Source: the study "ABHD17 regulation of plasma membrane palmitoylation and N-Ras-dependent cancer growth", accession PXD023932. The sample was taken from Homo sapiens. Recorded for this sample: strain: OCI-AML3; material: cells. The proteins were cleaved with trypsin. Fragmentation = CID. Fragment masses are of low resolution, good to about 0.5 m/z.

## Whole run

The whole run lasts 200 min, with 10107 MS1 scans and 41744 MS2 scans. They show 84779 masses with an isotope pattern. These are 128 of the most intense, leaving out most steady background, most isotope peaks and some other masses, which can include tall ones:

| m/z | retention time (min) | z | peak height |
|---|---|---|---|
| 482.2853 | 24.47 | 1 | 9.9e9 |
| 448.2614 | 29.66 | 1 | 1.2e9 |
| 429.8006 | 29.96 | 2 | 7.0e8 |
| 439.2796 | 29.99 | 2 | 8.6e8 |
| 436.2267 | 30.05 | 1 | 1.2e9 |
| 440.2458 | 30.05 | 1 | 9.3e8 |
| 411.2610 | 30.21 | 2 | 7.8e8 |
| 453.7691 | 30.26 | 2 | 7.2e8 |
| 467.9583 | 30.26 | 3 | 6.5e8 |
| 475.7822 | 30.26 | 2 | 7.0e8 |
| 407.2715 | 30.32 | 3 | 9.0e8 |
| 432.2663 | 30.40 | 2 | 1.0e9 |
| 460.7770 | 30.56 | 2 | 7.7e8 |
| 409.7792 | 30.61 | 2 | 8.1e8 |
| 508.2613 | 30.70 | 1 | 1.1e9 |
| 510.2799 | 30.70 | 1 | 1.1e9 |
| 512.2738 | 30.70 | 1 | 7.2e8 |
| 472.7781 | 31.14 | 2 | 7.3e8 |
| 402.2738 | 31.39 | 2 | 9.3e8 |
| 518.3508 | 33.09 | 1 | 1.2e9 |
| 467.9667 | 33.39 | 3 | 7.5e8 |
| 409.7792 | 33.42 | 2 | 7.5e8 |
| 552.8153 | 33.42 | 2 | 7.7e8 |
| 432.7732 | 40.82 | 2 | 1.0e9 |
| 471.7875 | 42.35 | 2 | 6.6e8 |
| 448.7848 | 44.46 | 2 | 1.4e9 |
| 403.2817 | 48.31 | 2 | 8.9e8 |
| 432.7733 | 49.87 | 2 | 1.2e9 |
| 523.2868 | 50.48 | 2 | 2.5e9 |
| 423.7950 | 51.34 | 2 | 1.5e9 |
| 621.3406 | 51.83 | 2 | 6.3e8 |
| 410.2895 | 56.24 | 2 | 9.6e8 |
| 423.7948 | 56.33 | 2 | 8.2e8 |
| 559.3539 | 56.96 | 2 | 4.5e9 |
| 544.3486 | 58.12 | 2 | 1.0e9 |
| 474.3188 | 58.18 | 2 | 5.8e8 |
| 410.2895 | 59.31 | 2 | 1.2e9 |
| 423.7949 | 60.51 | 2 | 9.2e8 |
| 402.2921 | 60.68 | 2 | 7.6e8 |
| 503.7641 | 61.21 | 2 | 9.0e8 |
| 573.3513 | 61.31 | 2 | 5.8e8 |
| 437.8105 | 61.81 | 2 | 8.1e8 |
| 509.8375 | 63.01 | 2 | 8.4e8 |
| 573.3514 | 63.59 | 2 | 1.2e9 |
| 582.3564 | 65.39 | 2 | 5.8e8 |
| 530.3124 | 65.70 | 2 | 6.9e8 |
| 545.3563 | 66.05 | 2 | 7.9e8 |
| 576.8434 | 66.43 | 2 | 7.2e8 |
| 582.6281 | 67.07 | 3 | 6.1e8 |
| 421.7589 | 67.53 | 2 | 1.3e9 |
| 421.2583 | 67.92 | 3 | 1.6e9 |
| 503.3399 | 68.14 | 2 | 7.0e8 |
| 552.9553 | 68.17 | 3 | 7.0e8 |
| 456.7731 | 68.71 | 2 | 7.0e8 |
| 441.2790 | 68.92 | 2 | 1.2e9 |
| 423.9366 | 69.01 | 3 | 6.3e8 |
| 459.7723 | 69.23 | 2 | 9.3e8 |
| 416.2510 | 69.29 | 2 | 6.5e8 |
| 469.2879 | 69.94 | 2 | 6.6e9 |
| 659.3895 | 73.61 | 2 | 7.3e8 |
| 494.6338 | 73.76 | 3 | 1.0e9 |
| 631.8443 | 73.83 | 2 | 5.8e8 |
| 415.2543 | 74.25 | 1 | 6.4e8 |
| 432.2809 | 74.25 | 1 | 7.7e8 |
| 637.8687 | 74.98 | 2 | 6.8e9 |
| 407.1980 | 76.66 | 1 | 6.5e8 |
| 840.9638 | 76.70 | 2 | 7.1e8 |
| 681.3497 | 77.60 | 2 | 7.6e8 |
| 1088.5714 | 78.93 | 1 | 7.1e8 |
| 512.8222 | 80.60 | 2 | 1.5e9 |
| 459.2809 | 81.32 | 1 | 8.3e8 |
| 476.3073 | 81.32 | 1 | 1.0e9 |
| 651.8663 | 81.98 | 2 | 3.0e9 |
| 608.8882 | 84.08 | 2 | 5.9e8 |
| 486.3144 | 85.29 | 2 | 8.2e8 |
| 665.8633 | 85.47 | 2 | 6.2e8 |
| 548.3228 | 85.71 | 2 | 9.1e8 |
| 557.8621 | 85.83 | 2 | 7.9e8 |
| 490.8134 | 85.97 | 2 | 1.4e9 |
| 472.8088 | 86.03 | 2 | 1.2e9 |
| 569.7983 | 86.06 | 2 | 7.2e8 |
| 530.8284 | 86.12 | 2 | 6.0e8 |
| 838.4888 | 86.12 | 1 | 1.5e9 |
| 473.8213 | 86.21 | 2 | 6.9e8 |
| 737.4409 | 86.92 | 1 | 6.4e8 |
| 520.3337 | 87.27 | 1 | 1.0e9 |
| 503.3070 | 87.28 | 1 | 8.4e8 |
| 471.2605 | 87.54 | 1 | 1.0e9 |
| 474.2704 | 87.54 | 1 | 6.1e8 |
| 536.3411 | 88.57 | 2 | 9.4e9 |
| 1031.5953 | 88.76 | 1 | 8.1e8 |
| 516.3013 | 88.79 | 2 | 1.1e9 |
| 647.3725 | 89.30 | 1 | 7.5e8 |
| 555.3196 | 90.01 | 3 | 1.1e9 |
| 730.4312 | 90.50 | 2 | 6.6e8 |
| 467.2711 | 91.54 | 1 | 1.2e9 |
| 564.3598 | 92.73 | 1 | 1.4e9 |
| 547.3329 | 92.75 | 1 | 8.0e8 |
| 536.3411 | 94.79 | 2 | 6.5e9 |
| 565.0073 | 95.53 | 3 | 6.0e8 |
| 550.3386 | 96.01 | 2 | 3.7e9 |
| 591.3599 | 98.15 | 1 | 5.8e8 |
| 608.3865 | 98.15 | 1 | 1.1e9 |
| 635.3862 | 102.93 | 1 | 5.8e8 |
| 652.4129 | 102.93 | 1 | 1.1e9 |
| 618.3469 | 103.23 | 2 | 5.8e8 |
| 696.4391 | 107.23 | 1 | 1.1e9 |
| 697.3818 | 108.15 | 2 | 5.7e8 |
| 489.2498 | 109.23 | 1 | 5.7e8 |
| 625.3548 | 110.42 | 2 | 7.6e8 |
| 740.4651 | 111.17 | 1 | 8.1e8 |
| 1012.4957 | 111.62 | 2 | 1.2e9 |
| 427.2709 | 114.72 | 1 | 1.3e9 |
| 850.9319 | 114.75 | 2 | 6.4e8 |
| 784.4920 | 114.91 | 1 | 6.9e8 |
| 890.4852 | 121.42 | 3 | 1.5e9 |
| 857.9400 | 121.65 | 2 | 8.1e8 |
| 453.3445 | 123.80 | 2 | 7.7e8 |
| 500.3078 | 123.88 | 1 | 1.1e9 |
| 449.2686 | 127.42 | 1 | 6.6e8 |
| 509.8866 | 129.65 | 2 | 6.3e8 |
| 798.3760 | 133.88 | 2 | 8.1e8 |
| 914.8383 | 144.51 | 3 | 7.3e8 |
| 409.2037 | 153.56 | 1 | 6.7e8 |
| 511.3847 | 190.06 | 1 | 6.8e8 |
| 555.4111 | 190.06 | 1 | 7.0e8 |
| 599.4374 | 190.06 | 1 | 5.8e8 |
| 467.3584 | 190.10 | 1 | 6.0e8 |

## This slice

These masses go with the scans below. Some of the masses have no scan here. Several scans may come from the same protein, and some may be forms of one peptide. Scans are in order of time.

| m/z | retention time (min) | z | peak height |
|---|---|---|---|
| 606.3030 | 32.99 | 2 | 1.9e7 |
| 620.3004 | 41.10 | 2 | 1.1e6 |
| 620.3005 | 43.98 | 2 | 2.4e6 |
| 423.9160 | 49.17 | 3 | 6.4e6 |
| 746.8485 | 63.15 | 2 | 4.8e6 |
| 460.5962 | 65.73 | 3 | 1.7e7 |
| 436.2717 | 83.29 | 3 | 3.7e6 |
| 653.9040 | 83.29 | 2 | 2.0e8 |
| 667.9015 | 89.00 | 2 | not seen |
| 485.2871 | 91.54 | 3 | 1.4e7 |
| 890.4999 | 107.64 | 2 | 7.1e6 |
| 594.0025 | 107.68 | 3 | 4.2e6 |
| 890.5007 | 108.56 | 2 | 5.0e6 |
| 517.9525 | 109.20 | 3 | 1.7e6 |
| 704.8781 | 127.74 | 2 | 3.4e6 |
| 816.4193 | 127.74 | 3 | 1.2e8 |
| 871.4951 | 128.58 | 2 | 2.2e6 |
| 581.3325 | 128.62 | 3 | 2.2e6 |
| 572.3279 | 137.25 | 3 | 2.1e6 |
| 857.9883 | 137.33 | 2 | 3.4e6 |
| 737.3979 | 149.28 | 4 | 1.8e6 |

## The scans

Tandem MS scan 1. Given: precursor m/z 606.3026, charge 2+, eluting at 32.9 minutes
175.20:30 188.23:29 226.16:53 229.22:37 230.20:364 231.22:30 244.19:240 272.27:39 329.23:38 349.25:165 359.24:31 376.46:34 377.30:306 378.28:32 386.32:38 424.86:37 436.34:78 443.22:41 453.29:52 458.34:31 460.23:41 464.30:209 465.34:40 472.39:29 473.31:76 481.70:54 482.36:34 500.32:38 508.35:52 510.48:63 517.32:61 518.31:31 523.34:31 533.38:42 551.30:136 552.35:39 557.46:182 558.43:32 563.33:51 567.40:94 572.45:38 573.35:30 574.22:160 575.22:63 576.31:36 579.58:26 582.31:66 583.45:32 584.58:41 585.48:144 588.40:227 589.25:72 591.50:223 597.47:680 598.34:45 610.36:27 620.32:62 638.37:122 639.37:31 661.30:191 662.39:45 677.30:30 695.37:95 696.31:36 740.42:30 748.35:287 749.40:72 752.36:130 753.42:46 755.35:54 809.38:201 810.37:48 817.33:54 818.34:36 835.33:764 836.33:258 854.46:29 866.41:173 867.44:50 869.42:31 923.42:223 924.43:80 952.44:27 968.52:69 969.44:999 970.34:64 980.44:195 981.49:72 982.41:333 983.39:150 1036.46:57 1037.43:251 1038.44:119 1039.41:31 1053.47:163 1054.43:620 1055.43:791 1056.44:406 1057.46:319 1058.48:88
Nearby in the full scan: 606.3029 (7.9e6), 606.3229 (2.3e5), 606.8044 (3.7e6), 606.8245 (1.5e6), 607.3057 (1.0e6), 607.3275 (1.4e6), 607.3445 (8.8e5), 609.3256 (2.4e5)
Peaks accounted for: y11 at 835.33; p-H2O++ at 597.47; b1 at 377.30; y10 at 748.35; y11 isotope at 836.33; b11 at 1037.43; b9 at 923.42; b2 at 464.30; b7 at 809.38; b10 at 980.44; y9 at 661.30; b8 at 866.41; a1 at 349.25; y8 at 574.22; b3 at 551.30; b6 at 752.36; b4 at 638.37; b11 isotope at 1038.44; b5 at 695.37; b9 isotope at 924.43; a2 at 436.34; y10 isotope at 749.40; b10 isotope at 981.49; y8 isotope at 575.22; b4-H2O at 620.32; y7 at 517.32; y11-H2O at 817.33; b8 isotope at 867.44; b7 isotope at 810.37; b6 isotope at 753.42; y9 isotope at 662.39; y6-NH3 at 443.22; y6 at 460.23; b2 isotope at 465.34; b3 isotope at 552.35; b5 isotope at 696.31; b1 isotope at 378.28; b4 isotope at 639.37; a3 at 523.34; y1 at 175.20; b5-H2O at 677.30; a10 at 952.44; a4 at 610.36
Candidate: [TMT6plex]-FSSSGGGGGGGR
ID confidence: 99%

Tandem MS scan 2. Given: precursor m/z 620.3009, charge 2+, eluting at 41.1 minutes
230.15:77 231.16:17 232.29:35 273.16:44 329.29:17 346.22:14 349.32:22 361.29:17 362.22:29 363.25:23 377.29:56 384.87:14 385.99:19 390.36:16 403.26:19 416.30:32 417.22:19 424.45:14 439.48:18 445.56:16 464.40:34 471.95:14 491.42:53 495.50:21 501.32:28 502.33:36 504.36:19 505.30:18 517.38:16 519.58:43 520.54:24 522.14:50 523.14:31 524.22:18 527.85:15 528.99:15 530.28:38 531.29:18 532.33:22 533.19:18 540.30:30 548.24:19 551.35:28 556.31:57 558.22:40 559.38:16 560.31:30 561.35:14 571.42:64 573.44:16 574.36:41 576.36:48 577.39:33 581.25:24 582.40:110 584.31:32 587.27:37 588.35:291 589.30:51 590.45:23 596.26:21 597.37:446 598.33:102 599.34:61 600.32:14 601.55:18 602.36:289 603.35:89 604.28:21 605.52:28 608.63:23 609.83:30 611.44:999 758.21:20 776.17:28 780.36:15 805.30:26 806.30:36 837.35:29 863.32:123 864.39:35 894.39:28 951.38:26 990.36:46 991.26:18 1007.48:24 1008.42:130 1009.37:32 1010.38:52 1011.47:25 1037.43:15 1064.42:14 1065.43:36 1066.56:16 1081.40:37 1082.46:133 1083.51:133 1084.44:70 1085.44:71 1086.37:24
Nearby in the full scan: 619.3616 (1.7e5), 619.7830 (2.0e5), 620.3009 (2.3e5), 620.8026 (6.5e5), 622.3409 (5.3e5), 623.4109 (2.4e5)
Compared with scan 1, the neutral mass is about 28.00 Da heavier. Shared peaks include that scan's b1, b3 and y8. Moved by the same mass: that scan's b7 to 837.35, b8 to 894.39, b9 to 951.38, b10 to 1008.42, b11 to 1065.43.
Peaks accounted for: p-H2O++ at 611.44; b10 at 1008.42; y11 at 863.32; b1 at 377.29; b10-H2O at 990.36; y8 at 574.36; b11 at 1065.43; y2 at 232.29; y11 isotope at 864.39; b10 isotope at 1009.37; b7 at 837.35; b8 at 894.39; b3 at 551.35; b9 at 951.38; a1 at 349.32; y10-H2O at 758.21; b10-H2O isotope at 991.26; b11 isotope at 1066.56
Candidate: [TMT6plex]-FSSS[Formyl]GGGGGGGR
ID confidence: 50%
Lower-ranked matches: [TMT6plex]-FSS[Formyl]SGGGGGGGR, probability 35%
Same sequence; the site is what is uncertain.

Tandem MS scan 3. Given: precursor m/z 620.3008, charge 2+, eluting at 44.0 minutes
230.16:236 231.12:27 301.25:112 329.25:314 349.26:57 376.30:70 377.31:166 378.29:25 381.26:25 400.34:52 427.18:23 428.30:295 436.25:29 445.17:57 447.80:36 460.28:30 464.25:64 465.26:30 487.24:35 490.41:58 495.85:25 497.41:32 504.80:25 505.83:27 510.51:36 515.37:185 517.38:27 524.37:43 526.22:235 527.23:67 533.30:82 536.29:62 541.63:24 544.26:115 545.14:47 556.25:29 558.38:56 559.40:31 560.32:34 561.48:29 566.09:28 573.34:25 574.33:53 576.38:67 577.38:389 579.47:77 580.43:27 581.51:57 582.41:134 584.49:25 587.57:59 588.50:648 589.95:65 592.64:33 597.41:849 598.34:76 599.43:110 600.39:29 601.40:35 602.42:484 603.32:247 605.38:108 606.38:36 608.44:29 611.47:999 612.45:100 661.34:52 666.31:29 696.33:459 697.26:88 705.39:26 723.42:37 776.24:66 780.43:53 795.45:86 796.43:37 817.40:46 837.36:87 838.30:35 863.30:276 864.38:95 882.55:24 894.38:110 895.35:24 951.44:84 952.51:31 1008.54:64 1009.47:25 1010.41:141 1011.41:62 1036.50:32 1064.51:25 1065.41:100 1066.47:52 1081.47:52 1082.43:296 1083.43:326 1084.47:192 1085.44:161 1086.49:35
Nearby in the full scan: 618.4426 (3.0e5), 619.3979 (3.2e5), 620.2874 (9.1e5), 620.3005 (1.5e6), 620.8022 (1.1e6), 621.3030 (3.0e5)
Relative to scan 1, the neutral mass is about 28.00 Da heavier. Recurring here: that scan's b1, b2, y6, y8 and y9. Shifted by that mass: scan 1's b4 to 666.31, b5 to 723.42, b6 to 780.43, b7 to 837.36, b8 to 894.38.
Peaks accounted for: p-H2O++ at 611.47; y11 at 863.30; b1 at 377.31; b8 at 894.38; b11 at 1065.41; y11 isotope at 864.38; b7 at 837.36; b9 at 951.44; y10 at 776.24; b10 at 1008.54; b2 at 464.25; a1 at 349.26; y8 at 574.33; b6 at 780.43; b11 isotope at 1066.47; y9 at 661.34; b5 at 723.42; b7 isotope at 838.30; b9 isotope at 952.51; y6 at 460.28; b4 at 666.31; a2 at 436.25; b5-H2O at 705.39; b10 isotope at 1009.47; b1 isotope at 378.29; b8 isotope at 895.35
Candidate: [TMT6plex]-FSS[Formyl]SGGGGGGGR
ID confidence: 90%

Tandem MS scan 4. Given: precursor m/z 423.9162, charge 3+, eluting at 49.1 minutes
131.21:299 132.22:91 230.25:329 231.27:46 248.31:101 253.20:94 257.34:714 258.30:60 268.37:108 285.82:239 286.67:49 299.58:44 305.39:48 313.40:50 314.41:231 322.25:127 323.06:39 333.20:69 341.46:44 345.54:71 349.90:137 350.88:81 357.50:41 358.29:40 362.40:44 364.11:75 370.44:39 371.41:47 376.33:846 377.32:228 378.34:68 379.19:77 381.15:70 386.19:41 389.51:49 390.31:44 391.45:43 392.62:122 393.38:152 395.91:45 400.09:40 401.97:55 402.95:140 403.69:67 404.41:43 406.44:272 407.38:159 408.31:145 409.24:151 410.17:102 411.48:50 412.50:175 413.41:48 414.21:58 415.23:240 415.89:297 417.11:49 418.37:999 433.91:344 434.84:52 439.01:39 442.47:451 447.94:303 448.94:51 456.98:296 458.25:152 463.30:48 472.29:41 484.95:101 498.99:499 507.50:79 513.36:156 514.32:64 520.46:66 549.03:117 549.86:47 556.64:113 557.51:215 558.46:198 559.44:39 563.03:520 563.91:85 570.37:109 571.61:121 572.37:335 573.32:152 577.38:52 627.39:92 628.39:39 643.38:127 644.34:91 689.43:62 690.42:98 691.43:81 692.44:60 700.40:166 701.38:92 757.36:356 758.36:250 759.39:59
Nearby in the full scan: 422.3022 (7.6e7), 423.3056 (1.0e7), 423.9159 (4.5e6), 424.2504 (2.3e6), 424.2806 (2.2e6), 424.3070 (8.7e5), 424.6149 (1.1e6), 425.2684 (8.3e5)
Peaks accounted for: y1 at 376.33; y2++ at 257.34; b6 at 757.36; b3 at 572.37; b7++ at 447.94; y3++ at 285.82; y4++ at 314.41; y1 isotope at 377.32; b5 at 700.40; y2 at 513.36; b2 at 458.25; b3 isotope at 573.32; y5++ at 349.90; b4++ at 322.25; b4 at 643.38; y3 at 570.37; y4 at 627.39; b5 isotope at 701.38; y2 isotope at 514.32; y4 isotope at 628.39
Candidate: [TMT6plex]-S[Formyl]INAGGHK[TMT6plex]
ID confidence: 90%

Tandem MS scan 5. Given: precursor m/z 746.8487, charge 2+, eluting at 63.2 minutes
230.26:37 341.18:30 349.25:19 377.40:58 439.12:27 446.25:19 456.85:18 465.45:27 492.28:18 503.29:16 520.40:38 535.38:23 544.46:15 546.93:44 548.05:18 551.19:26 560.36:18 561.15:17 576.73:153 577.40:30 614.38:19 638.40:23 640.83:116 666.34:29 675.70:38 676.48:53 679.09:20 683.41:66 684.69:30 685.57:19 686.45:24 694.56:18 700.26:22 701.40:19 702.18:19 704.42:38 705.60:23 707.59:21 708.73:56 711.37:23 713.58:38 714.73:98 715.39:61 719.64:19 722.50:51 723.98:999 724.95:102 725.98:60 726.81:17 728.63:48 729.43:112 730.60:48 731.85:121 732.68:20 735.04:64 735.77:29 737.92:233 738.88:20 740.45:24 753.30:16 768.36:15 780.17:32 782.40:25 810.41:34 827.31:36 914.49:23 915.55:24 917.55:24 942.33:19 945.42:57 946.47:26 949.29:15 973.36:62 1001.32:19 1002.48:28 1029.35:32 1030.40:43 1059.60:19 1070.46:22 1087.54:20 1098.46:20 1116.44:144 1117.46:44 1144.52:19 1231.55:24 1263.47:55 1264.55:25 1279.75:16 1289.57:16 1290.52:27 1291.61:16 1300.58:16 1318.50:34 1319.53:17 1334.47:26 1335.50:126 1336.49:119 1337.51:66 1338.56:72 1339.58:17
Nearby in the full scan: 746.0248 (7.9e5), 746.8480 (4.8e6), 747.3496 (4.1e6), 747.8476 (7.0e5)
Peaks accounted for: p-H2O++ at 737.92; y12 at 1116.44; y7 at 683.41; b7 at 973.36; b1 at 377.40; y8-H2O at 722.50; y12 isotope at 1117.46; b8 at 1030.40; y6 at 520.40; y9 at 827.31; b12 at 1318.50; y8 at 740.45; b11 at 1231.55; a4 at 638.40; y10 at 914.49; b9 at 1087.54; y12-H2O at 1098.46; b12 isotope at 1319.53
Candidate: [TMT6plex]-FS[Formyl]SSSGYGGGSSR
ID confidence: 55%
Lower-ranked matches: [TMT6plex]-FSSS[Formyl]SGYGGGSSR, probability 15%; [TMT6plex]-FSS[Formyl]SSGYGGGSSR, probability 10%; [TMT6plex]-FSSSS[Formyl]GYGGGSSR, probability 5%
Same sequence; the site is what is uncertain.

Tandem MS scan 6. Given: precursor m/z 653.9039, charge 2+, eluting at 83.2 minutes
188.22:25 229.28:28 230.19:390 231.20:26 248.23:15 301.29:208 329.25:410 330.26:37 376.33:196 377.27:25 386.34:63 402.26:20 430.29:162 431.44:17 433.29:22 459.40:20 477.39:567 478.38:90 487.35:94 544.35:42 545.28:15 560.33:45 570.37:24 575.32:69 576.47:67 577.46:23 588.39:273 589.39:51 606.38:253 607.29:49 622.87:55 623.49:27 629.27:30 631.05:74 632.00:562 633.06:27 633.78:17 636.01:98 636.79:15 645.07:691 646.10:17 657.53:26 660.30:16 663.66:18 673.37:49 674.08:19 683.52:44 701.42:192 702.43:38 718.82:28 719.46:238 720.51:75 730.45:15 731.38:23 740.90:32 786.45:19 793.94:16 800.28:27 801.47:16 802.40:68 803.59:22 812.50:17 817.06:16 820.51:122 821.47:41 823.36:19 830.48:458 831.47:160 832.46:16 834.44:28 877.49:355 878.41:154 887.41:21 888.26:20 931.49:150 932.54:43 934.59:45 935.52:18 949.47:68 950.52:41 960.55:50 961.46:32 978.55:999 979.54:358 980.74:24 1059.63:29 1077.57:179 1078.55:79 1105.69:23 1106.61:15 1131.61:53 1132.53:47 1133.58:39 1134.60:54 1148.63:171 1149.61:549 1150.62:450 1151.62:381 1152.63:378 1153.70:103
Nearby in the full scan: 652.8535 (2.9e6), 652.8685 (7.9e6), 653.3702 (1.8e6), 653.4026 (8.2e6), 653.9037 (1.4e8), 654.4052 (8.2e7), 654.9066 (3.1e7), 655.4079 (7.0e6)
Peaks accounted for: y7 at 978.55; p-H2O++ at 645.07; y2 at 477.39; b6 at 830.48; b1 at 329.25; y7 isotope at 979.54; y6 at 877.49; b4 at 588.39; y3 at 606.38; y4 at 719.46; a1 at 301.29; y1 at 376.33; b5 at 701.42; b2 at 430.29; b6 isotope at 831.47; y6 isotope at 878.41; b7 at 931.49; y5 at 820.51; b3 at 487.35; y2 isotope at 478.38; y4 isotope at 720.51; y7-H2O at 960.55; y3 isotope at 607.29; a4 at 560.33; b5-H2O at 683.52; b7 isotope at 932.54; y5 isotope at 821.47; y1 isotope at 377.27; b4-H2O at 570.37; b2 isotope at 431.44; b6-H2O at 812.50
Candidate: [TMT6plex]-VTGTLETK[TMT6plex]
ID confidence: 99%

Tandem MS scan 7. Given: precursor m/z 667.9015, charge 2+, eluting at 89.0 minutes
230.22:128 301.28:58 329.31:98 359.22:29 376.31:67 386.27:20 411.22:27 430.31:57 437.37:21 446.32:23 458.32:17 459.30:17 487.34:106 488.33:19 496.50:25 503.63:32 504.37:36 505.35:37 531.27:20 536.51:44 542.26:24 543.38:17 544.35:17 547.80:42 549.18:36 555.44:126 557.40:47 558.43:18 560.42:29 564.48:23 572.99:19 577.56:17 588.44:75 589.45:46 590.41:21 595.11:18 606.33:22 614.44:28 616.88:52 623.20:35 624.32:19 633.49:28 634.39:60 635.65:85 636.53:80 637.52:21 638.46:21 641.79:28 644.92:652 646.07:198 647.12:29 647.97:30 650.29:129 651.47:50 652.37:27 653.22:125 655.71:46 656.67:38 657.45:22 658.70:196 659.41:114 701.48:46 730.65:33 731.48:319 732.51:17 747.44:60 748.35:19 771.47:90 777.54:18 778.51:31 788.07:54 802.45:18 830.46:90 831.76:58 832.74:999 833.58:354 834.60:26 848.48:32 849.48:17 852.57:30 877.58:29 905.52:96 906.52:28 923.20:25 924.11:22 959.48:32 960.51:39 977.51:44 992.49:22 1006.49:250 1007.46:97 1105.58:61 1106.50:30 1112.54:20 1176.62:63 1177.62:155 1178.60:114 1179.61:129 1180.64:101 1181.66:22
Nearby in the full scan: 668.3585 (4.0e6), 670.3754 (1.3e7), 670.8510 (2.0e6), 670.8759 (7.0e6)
Against scan 6, the neutral mass is about 28.00 Da heavier. The peaks in common include that scan's b1, b2, b3, b4, b5, b6 and y1. Shifted by that mass: scan 6's b7 to 959.48, y2 to 505.35, y3 to 634.39, y4 to 747.44, y5 to 848.48.
Peaks accounted for: y7 at 1006.49; p-H2O++ at 658.70; b3 at 487.34; b1 at 329.31; y7 isotope at 1007.46; y6 at 905.52; b6 at 830.46; b4 at 588.44; y1 at 376.31; y3 at 634.39; y4 at 747.44; a1 at 301.28; b2 at 430.31; b5 at 701.48; y2 at 505.35; b7 at 959.48; y5 at 848.48; y1-NH3 at 359.22; y6 isotope at 906.52; y4 isotope at 748.35; y5 isotope at 849.48
Candidate: [TMT6plex]-VTGTLET[Formyl]K[TMT6plex]
ID confidence: 90%

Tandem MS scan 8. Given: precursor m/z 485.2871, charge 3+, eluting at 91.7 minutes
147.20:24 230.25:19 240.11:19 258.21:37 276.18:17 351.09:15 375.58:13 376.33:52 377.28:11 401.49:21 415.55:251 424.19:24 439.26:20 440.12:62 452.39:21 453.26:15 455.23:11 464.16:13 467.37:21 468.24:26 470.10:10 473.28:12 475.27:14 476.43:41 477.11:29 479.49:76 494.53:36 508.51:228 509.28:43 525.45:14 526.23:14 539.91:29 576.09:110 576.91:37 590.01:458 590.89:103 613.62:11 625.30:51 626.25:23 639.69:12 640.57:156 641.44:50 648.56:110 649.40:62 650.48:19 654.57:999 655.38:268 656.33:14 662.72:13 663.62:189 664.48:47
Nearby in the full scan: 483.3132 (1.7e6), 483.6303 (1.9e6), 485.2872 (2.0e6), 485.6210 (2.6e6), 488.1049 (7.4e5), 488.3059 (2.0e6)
Peaks accounted for: b3++ at 415.55; b7++ at 640.57; b6++ at 576.09; y5 at 625.30; y5 isotope at 626.25
Candidate: [TMT6plex]-EK[TMT6plex]IYSAER
ID confidence: 80%

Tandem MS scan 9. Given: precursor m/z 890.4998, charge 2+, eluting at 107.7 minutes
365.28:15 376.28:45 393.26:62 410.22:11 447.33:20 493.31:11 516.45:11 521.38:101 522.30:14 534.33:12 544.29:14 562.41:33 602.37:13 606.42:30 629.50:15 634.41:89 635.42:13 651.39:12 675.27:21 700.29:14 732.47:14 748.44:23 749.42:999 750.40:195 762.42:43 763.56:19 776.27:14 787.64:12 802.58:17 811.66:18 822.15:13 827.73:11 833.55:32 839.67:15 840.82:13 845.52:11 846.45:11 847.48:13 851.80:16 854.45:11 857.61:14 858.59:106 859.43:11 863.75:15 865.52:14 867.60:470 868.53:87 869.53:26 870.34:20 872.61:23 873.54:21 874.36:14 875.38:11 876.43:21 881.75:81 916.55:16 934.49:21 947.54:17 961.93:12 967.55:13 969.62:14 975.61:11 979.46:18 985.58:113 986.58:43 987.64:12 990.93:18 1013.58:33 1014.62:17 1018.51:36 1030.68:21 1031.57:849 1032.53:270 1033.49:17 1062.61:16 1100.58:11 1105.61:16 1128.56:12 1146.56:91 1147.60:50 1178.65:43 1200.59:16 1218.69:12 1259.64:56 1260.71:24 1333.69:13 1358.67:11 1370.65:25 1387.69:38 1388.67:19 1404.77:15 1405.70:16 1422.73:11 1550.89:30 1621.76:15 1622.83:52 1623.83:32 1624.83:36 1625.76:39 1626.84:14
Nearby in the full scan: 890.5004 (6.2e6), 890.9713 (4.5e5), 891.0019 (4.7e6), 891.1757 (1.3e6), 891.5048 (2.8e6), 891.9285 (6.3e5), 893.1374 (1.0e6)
Peaks accounted for: b4 at 749.42; y8 at 1031.57; y8 isotope at 1032.53; b4 isotope at 750.40; b2 at 521.38; y9 at 1146.56; b3 at 634.41; p-H2O++ at 881.75; b1 at 393.26; y10 at 1259.64; y9 isotope at 1147.60; y1 at 376.28; y5 at 762.42; b7 at 1018.51; y8-H2O at 1013.58; y3 at 562.41; y6 at 833.55; a3 at 606.42; y11-NH3 at 1370.65; y10 isotope at 1260.71; y4 at 675.27; y7 at 934.49; y5 isotope at 763.56; y8-H2O isotope at 1014.62; b2 isotope at 522.30; b3 isotope at 635.42
Candidate: [TMT6plex]-YQLDPTASIS[Formyl]AK[TMT6plex]
ID confidence: 90%

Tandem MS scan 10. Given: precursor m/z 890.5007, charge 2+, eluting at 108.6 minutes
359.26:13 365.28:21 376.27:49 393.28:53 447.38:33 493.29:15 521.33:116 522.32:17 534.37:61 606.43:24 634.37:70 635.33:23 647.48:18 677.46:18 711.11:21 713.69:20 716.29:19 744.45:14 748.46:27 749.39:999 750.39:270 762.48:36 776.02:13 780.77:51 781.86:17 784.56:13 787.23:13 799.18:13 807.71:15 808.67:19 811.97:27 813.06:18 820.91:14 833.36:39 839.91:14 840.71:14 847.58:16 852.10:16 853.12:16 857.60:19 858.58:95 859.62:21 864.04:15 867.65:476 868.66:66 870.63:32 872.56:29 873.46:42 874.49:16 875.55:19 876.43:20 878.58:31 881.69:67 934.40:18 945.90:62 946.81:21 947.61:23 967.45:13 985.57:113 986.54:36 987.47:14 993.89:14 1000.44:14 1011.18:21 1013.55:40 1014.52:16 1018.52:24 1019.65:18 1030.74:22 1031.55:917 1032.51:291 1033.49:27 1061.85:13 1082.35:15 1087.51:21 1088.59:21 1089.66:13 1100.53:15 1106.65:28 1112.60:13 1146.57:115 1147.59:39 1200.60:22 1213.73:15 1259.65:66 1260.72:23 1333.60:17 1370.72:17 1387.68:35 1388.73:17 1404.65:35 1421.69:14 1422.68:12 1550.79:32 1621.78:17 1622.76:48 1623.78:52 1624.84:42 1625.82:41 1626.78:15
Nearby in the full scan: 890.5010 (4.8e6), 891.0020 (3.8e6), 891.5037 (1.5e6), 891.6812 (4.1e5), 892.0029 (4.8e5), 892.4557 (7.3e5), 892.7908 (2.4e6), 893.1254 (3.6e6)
The same precursor as scan 9. A modification may sit on another residue here, which would move the fragments between the two sites. Shared peaks include scan 9's b3, b4, b7, y1, y5, y8, y9 and y10.
Peaks accounted for: b4 at 749.39; y8 at 1031.55; y8 isotope at 1032.51; b4 isotope at 750.39; b2 at 521.33; y9 at 1146.57; b3 at 634.37; y10 at 1259.65; y3 at 534.37; b1 at 393.28; y1 at 376.27; y8-H2O at 1013.55; y9 isotope at 1147.59; y5 at 762.48; b11 at 1404.65; y2 at 447.38; a3 at 606.43; b7 at 1018.52; b3 isotope at 635.33; y10 isotope at 1260.72; b6 at 947.61; a1 at 365.28; b7 isotope at 1019.65; b2 isotope at 522.32
Candidate: [TMT6plex]-YQLDPTAS[Formyl]ISAK[TMT6plex]
ID confidence: 60%
Lower-ranked matches: [TMT6plex]-YQLDPTASIS[Formyl]AK[TMT6plex], probability 25%
Same sequence; the site is what is uncertain.

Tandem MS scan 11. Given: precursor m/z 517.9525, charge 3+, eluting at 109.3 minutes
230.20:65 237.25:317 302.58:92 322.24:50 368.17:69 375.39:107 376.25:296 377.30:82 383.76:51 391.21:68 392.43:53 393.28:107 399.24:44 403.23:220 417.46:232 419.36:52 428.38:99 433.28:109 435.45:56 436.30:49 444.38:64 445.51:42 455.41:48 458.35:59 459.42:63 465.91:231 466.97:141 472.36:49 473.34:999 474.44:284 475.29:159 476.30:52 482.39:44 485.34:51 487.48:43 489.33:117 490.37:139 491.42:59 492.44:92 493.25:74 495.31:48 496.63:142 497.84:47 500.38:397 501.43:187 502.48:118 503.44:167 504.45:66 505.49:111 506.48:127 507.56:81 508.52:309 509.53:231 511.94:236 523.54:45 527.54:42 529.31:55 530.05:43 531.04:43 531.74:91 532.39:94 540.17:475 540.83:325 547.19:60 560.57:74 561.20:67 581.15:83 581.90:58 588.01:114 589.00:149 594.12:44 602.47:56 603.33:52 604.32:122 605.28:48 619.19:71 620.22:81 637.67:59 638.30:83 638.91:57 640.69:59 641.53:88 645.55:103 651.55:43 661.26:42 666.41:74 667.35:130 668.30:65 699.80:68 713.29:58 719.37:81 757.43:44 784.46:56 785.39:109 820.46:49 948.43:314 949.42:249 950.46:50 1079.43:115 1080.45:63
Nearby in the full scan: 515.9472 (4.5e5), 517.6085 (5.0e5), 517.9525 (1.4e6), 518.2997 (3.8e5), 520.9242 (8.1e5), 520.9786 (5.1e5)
Peaks accounted for: y2 at 473.34; b9++ at 540.17; y2++ at 237.25; b8 at 948.43; y1 at 376.25; y2 isotope at 474.44; p-H2O+++ at 511.94; y5++ at 417.46; b10++ at 589.00; y3 at 604.32; b9 at 1079.43; y9++ at 638.30; y8++ at 581.15; y1 isotope at 377.30; b6 or y10++ at 719.37; b3 at 391.21; b9 isotope at 1080.45; b7 at 820.46; y3 isotope at 605.28
Candidate: NYIQSLTQMPK[TMT6plex]
ID confidence: 99%

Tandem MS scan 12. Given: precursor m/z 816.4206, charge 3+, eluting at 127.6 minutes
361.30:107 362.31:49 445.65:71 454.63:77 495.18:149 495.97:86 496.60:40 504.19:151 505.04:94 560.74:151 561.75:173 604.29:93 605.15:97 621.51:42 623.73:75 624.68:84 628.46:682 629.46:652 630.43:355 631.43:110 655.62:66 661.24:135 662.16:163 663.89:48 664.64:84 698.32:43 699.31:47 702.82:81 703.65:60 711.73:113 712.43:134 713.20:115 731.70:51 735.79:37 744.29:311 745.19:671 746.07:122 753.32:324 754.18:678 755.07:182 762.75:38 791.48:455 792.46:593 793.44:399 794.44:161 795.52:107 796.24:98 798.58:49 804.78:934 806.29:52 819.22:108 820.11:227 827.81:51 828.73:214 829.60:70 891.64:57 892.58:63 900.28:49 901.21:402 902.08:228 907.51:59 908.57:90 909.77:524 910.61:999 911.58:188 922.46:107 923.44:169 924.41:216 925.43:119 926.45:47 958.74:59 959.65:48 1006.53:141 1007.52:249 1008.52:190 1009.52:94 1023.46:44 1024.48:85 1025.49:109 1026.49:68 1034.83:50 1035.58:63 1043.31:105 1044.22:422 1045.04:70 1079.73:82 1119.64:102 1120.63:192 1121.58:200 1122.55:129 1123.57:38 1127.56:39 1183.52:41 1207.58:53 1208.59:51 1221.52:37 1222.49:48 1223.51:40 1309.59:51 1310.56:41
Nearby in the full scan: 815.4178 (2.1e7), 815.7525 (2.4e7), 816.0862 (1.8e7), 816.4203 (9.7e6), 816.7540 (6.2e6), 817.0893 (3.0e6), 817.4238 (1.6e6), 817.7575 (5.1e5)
Peaks accounted for: nothing assigned
Candidate: unidentified

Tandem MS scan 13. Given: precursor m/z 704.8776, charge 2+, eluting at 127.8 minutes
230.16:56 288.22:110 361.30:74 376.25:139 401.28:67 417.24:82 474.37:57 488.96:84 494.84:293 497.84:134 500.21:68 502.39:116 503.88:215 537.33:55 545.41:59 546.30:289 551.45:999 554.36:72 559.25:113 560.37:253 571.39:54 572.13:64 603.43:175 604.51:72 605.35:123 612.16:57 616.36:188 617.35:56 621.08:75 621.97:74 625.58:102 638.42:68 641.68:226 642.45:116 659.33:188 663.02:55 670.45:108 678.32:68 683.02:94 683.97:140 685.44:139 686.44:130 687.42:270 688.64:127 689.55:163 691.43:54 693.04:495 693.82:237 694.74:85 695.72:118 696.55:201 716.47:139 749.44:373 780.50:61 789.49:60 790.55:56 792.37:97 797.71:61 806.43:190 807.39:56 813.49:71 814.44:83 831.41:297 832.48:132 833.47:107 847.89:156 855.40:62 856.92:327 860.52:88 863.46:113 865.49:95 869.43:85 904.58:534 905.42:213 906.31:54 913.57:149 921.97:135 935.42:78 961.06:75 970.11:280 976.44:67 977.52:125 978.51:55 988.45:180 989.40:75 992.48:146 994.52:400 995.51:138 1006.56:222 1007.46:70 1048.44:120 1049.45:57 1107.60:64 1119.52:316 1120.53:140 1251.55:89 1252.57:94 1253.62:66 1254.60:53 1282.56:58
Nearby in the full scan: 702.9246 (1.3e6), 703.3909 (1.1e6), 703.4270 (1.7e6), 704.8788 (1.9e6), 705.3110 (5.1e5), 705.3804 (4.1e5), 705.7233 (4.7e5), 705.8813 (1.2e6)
Peaks accounted for: y5 at 693.04; y4 at 546.30; y6 at 806.43; b3 at 603.43; b6 at 992.48; b4 at 716.47; y8 at 1048.44; b5 at 863.46; y3 at 417.24; y7 at 935.42; b1 at 361.30; b3 isotope at 604.51; y6-NH3 at 789.49; y8 isotope at 1049.45; b2 at 474.37; y6 isotope at 807.39
Candidate: [TMT6plex]-MLELFEQNR
ID confidence: 90%

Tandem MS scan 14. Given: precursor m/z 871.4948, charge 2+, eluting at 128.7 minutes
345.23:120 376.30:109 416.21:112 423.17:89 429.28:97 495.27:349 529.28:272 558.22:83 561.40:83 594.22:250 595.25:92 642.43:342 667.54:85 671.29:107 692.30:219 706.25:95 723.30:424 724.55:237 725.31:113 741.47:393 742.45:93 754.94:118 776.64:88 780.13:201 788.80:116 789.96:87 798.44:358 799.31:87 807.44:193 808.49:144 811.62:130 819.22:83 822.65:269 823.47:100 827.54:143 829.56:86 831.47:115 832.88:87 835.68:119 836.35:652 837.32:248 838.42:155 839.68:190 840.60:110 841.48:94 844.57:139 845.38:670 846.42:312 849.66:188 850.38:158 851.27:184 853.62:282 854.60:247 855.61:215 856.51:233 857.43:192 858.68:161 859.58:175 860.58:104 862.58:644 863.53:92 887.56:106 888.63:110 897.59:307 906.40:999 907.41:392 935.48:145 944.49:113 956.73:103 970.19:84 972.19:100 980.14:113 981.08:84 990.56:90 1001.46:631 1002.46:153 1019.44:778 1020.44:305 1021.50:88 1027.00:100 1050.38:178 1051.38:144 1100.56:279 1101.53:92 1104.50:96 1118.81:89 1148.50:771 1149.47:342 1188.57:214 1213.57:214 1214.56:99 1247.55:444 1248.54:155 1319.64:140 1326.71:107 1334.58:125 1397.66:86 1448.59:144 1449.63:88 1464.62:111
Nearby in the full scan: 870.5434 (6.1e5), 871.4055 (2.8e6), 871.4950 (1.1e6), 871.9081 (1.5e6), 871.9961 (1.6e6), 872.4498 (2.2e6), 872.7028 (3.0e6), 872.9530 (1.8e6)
Peaks accounted for: y8 at 845.38; p-H2O++ at 862.58; y10 at 1001.46; b5 at 741.47; b6 at 798.44; b4 at 642.43; y8 isotope at 846.42; b7 at 897.59; y11 at 1100.56; b3 at 529.28; y12 at 1213.57; y10 isotope at 1002.46; b1 at 345.23; y9 at 944.49; b2 at 416.21; y13 at 1326.71; y12 isotope at 1214.56; b5 isotope at 742.45; y11 isotope at 1101.53; y8++ at 423.17; b6 isotope at 799.31; y14 at 1397.66
Candidate: [TMT6plex]-DALLVGVPAGSNPFR
ID confidence: 99%

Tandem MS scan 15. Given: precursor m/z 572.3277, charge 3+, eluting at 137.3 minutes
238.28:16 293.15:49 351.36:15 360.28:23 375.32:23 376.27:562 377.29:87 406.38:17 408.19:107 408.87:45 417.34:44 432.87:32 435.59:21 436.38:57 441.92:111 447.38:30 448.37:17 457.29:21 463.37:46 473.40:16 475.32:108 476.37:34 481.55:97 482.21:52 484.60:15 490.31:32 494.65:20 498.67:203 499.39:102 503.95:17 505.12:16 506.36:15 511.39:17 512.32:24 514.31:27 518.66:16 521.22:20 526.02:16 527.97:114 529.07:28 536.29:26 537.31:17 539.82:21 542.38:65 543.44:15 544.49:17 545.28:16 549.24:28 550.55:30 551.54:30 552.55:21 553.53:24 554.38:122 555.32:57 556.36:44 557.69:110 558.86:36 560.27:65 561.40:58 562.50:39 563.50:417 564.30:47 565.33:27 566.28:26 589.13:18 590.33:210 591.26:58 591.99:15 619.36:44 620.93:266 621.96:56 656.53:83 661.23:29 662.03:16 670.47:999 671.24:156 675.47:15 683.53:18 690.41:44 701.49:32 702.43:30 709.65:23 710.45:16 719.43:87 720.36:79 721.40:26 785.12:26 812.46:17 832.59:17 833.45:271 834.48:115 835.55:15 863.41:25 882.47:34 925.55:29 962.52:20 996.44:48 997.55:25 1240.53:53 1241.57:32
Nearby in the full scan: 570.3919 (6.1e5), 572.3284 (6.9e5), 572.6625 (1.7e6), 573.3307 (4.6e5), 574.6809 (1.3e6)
Peaks accounted for: b9++ at 670.47; y1 at 376.27; b7++ at 563.50; b5 at 833.45; b8++ at 620.93; y3 at 590.33; b6++ or y6++ at 498.67; b7-H2O++ at 554.38; b5 isotope at 834.48; y5++ at 441.92; y2 at 475.32; b5-H2O++ at 408.19; y1 isotope at 377.29; y4 at 719.43; b8 at 1240.53; b6 at 996.44; b3 at 619.36; b5++ at 417.34; y5 at 882.47; y2 isotope at 476.37; b8 isotope at 1241.57; b6 isotope at 997.55; y2-H2O at 457.29
Candidate: [TMT6plex]-EFLTIYEDVK[TMT6plex]
ID confidence: 99%

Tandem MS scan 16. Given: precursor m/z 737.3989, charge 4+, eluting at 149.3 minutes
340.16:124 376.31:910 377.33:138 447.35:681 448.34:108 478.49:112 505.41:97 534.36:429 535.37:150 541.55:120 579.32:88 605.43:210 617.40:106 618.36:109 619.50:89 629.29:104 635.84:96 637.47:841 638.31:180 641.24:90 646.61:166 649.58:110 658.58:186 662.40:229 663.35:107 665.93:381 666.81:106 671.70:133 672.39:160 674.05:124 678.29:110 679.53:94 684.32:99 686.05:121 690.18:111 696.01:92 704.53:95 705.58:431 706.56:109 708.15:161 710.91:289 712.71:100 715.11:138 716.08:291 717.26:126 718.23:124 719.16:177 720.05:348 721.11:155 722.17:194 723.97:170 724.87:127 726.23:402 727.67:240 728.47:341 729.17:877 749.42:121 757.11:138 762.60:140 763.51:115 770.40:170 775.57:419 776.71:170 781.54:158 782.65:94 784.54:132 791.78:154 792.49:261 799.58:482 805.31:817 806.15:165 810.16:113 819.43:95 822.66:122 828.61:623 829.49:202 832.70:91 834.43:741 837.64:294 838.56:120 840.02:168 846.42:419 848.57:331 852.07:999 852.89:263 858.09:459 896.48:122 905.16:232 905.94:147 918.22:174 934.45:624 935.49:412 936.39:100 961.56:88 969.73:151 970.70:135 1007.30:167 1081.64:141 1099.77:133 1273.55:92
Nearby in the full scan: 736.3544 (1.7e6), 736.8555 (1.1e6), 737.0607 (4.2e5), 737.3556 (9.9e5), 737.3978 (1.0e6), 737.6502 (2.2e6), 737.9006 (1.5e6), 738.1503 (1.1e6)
Peaks accounted for: y1 at 376.31; y2 at 447.35; b6 at 934.45; y3 at 534.36; b6 isotope at 935.49; b13++ at 848.57; y14++ at 837.64; b14++ at 905.16; y5 at 662.40; y4 at 605.43; y17++ at 1007.30; b15++ at 969.73; y3 isotope at 535.37; y1 isotope at 377.33; b17++ at 1099.77; y6 at 749.42; b3 at 618.36; y2 isotope at 448.34; y5 isotope at 663.35; b2 or y8++ at 505.41; b9 at 1273.55
Candidate: [TMT6plex]-QFIDSNPNQPLVILEMESGASAK[TMT6plex]
ID confidence: 90%

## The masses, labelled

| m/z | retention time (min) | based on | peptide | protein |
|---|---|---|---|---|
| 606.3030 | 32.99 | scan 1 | [TMT6plex]-FSSSGGGGGGGR | KRT9 (or a close relative), a contaminant |
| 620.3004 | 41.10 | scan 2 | [TMT6plex]-FSSS[Formyl]GGGGGGGR (site uncertain) | KRT9 (or a close relative), a contaminant |
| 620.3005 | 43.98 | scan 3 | [TMT6plex]-FSS[Formyl]SGGGGGGGR | KRT9 (or a close relative), a contaminant |
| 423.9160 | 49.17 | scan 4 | [TMT6plex]-S[Formyl]INAGGHK[TMT6plex] | VDAC2 |
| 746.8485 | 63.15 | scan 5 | [TMT6plex]-FS[Formyl]SSSGYGGGSSR (site uncertain) | KRT9 (or a close relative), a contaminant |
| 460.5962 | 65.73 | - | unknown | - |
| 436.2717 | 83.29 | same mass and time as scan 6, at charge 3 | [TMT6plex]-VTGTLETK[TMT6plex] | VDAC2 |
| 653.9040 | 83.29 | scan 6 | [TMT6plex]-VTGTLETK[TMT6plex] | VDAC2 |
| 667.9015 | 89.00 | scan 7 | [TMT6plex]-VTGTLET[Formyl]K[TMT6plex] | VDAC2 |
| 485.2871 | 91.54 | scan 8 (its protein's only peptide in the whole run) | [TMT6plex]-EK[TMT6plex]IYSAER (uncertain) | TXNRD1, if the peptide is right (rests on one peptide) |
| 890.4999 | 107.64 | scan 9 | [TMT6plex]-YQLDPTASIS[Formyl]AK[TMT6plex] | VDAC2 |
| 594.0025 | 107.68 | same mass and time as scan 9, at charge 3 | [TMT6plex]-YQLDPTASIS[Formyl]AK[TMT6plex] | VDAC2 |
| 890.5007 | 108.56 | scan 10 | [TMT6plex]-YQLDPTAS[Formyl]ISAK[TMT6plex] (site uncertain) | VDAC2 |
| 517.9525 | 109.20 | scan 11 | NYIQSLTQMPK[TMT6plex] | MAPK14 |
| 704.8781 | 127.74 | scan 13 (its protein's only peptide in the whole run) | [TMT6plex]-MLELFEQNR | TK2 (rests on one peptide) |
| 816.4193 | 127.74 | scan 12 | unknown | - |
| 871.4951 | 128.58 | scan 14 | [TMT6plex]-DALLVGVPAGSNPFR | GNG10 |
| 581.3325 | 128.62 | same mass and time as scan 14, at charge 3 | [TMT6plex]-DALLVGVPAGSNPFR | GNG10 |
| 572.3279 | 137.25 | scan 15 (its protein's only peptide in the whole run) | [TMT6plex]-EFLTIYEDVK[TMT6plex] | CD244 (rests on one peptide) |
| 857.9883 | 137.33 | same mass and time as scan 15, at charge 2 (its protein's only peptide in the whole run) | [TMT6plex]-EFLTIYEDVK[TMT6plex] | CD244 (rests on one peptide) |
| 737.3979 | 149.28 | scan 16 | [TMT6plex]-QFIDSNPNQPLVILEMESGASAK[TMT6plex] | AARS1 |

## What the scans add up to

- Scans 1, 2, 3 and 5: 2 peptides of Keratin, type I cytoskeletal 9 (KRT9, P35527), a common contaminant. These scans cover residues 35-59 of its 623 residues.
- Scans 4, 6, 7, 9 and 10: 3 peptides of Non-selective voltage-gated ion channel VDAC2 (VDAC2, P45880). These scans cover residues 65-72, 236-247 and 278-285 of its 294 residues.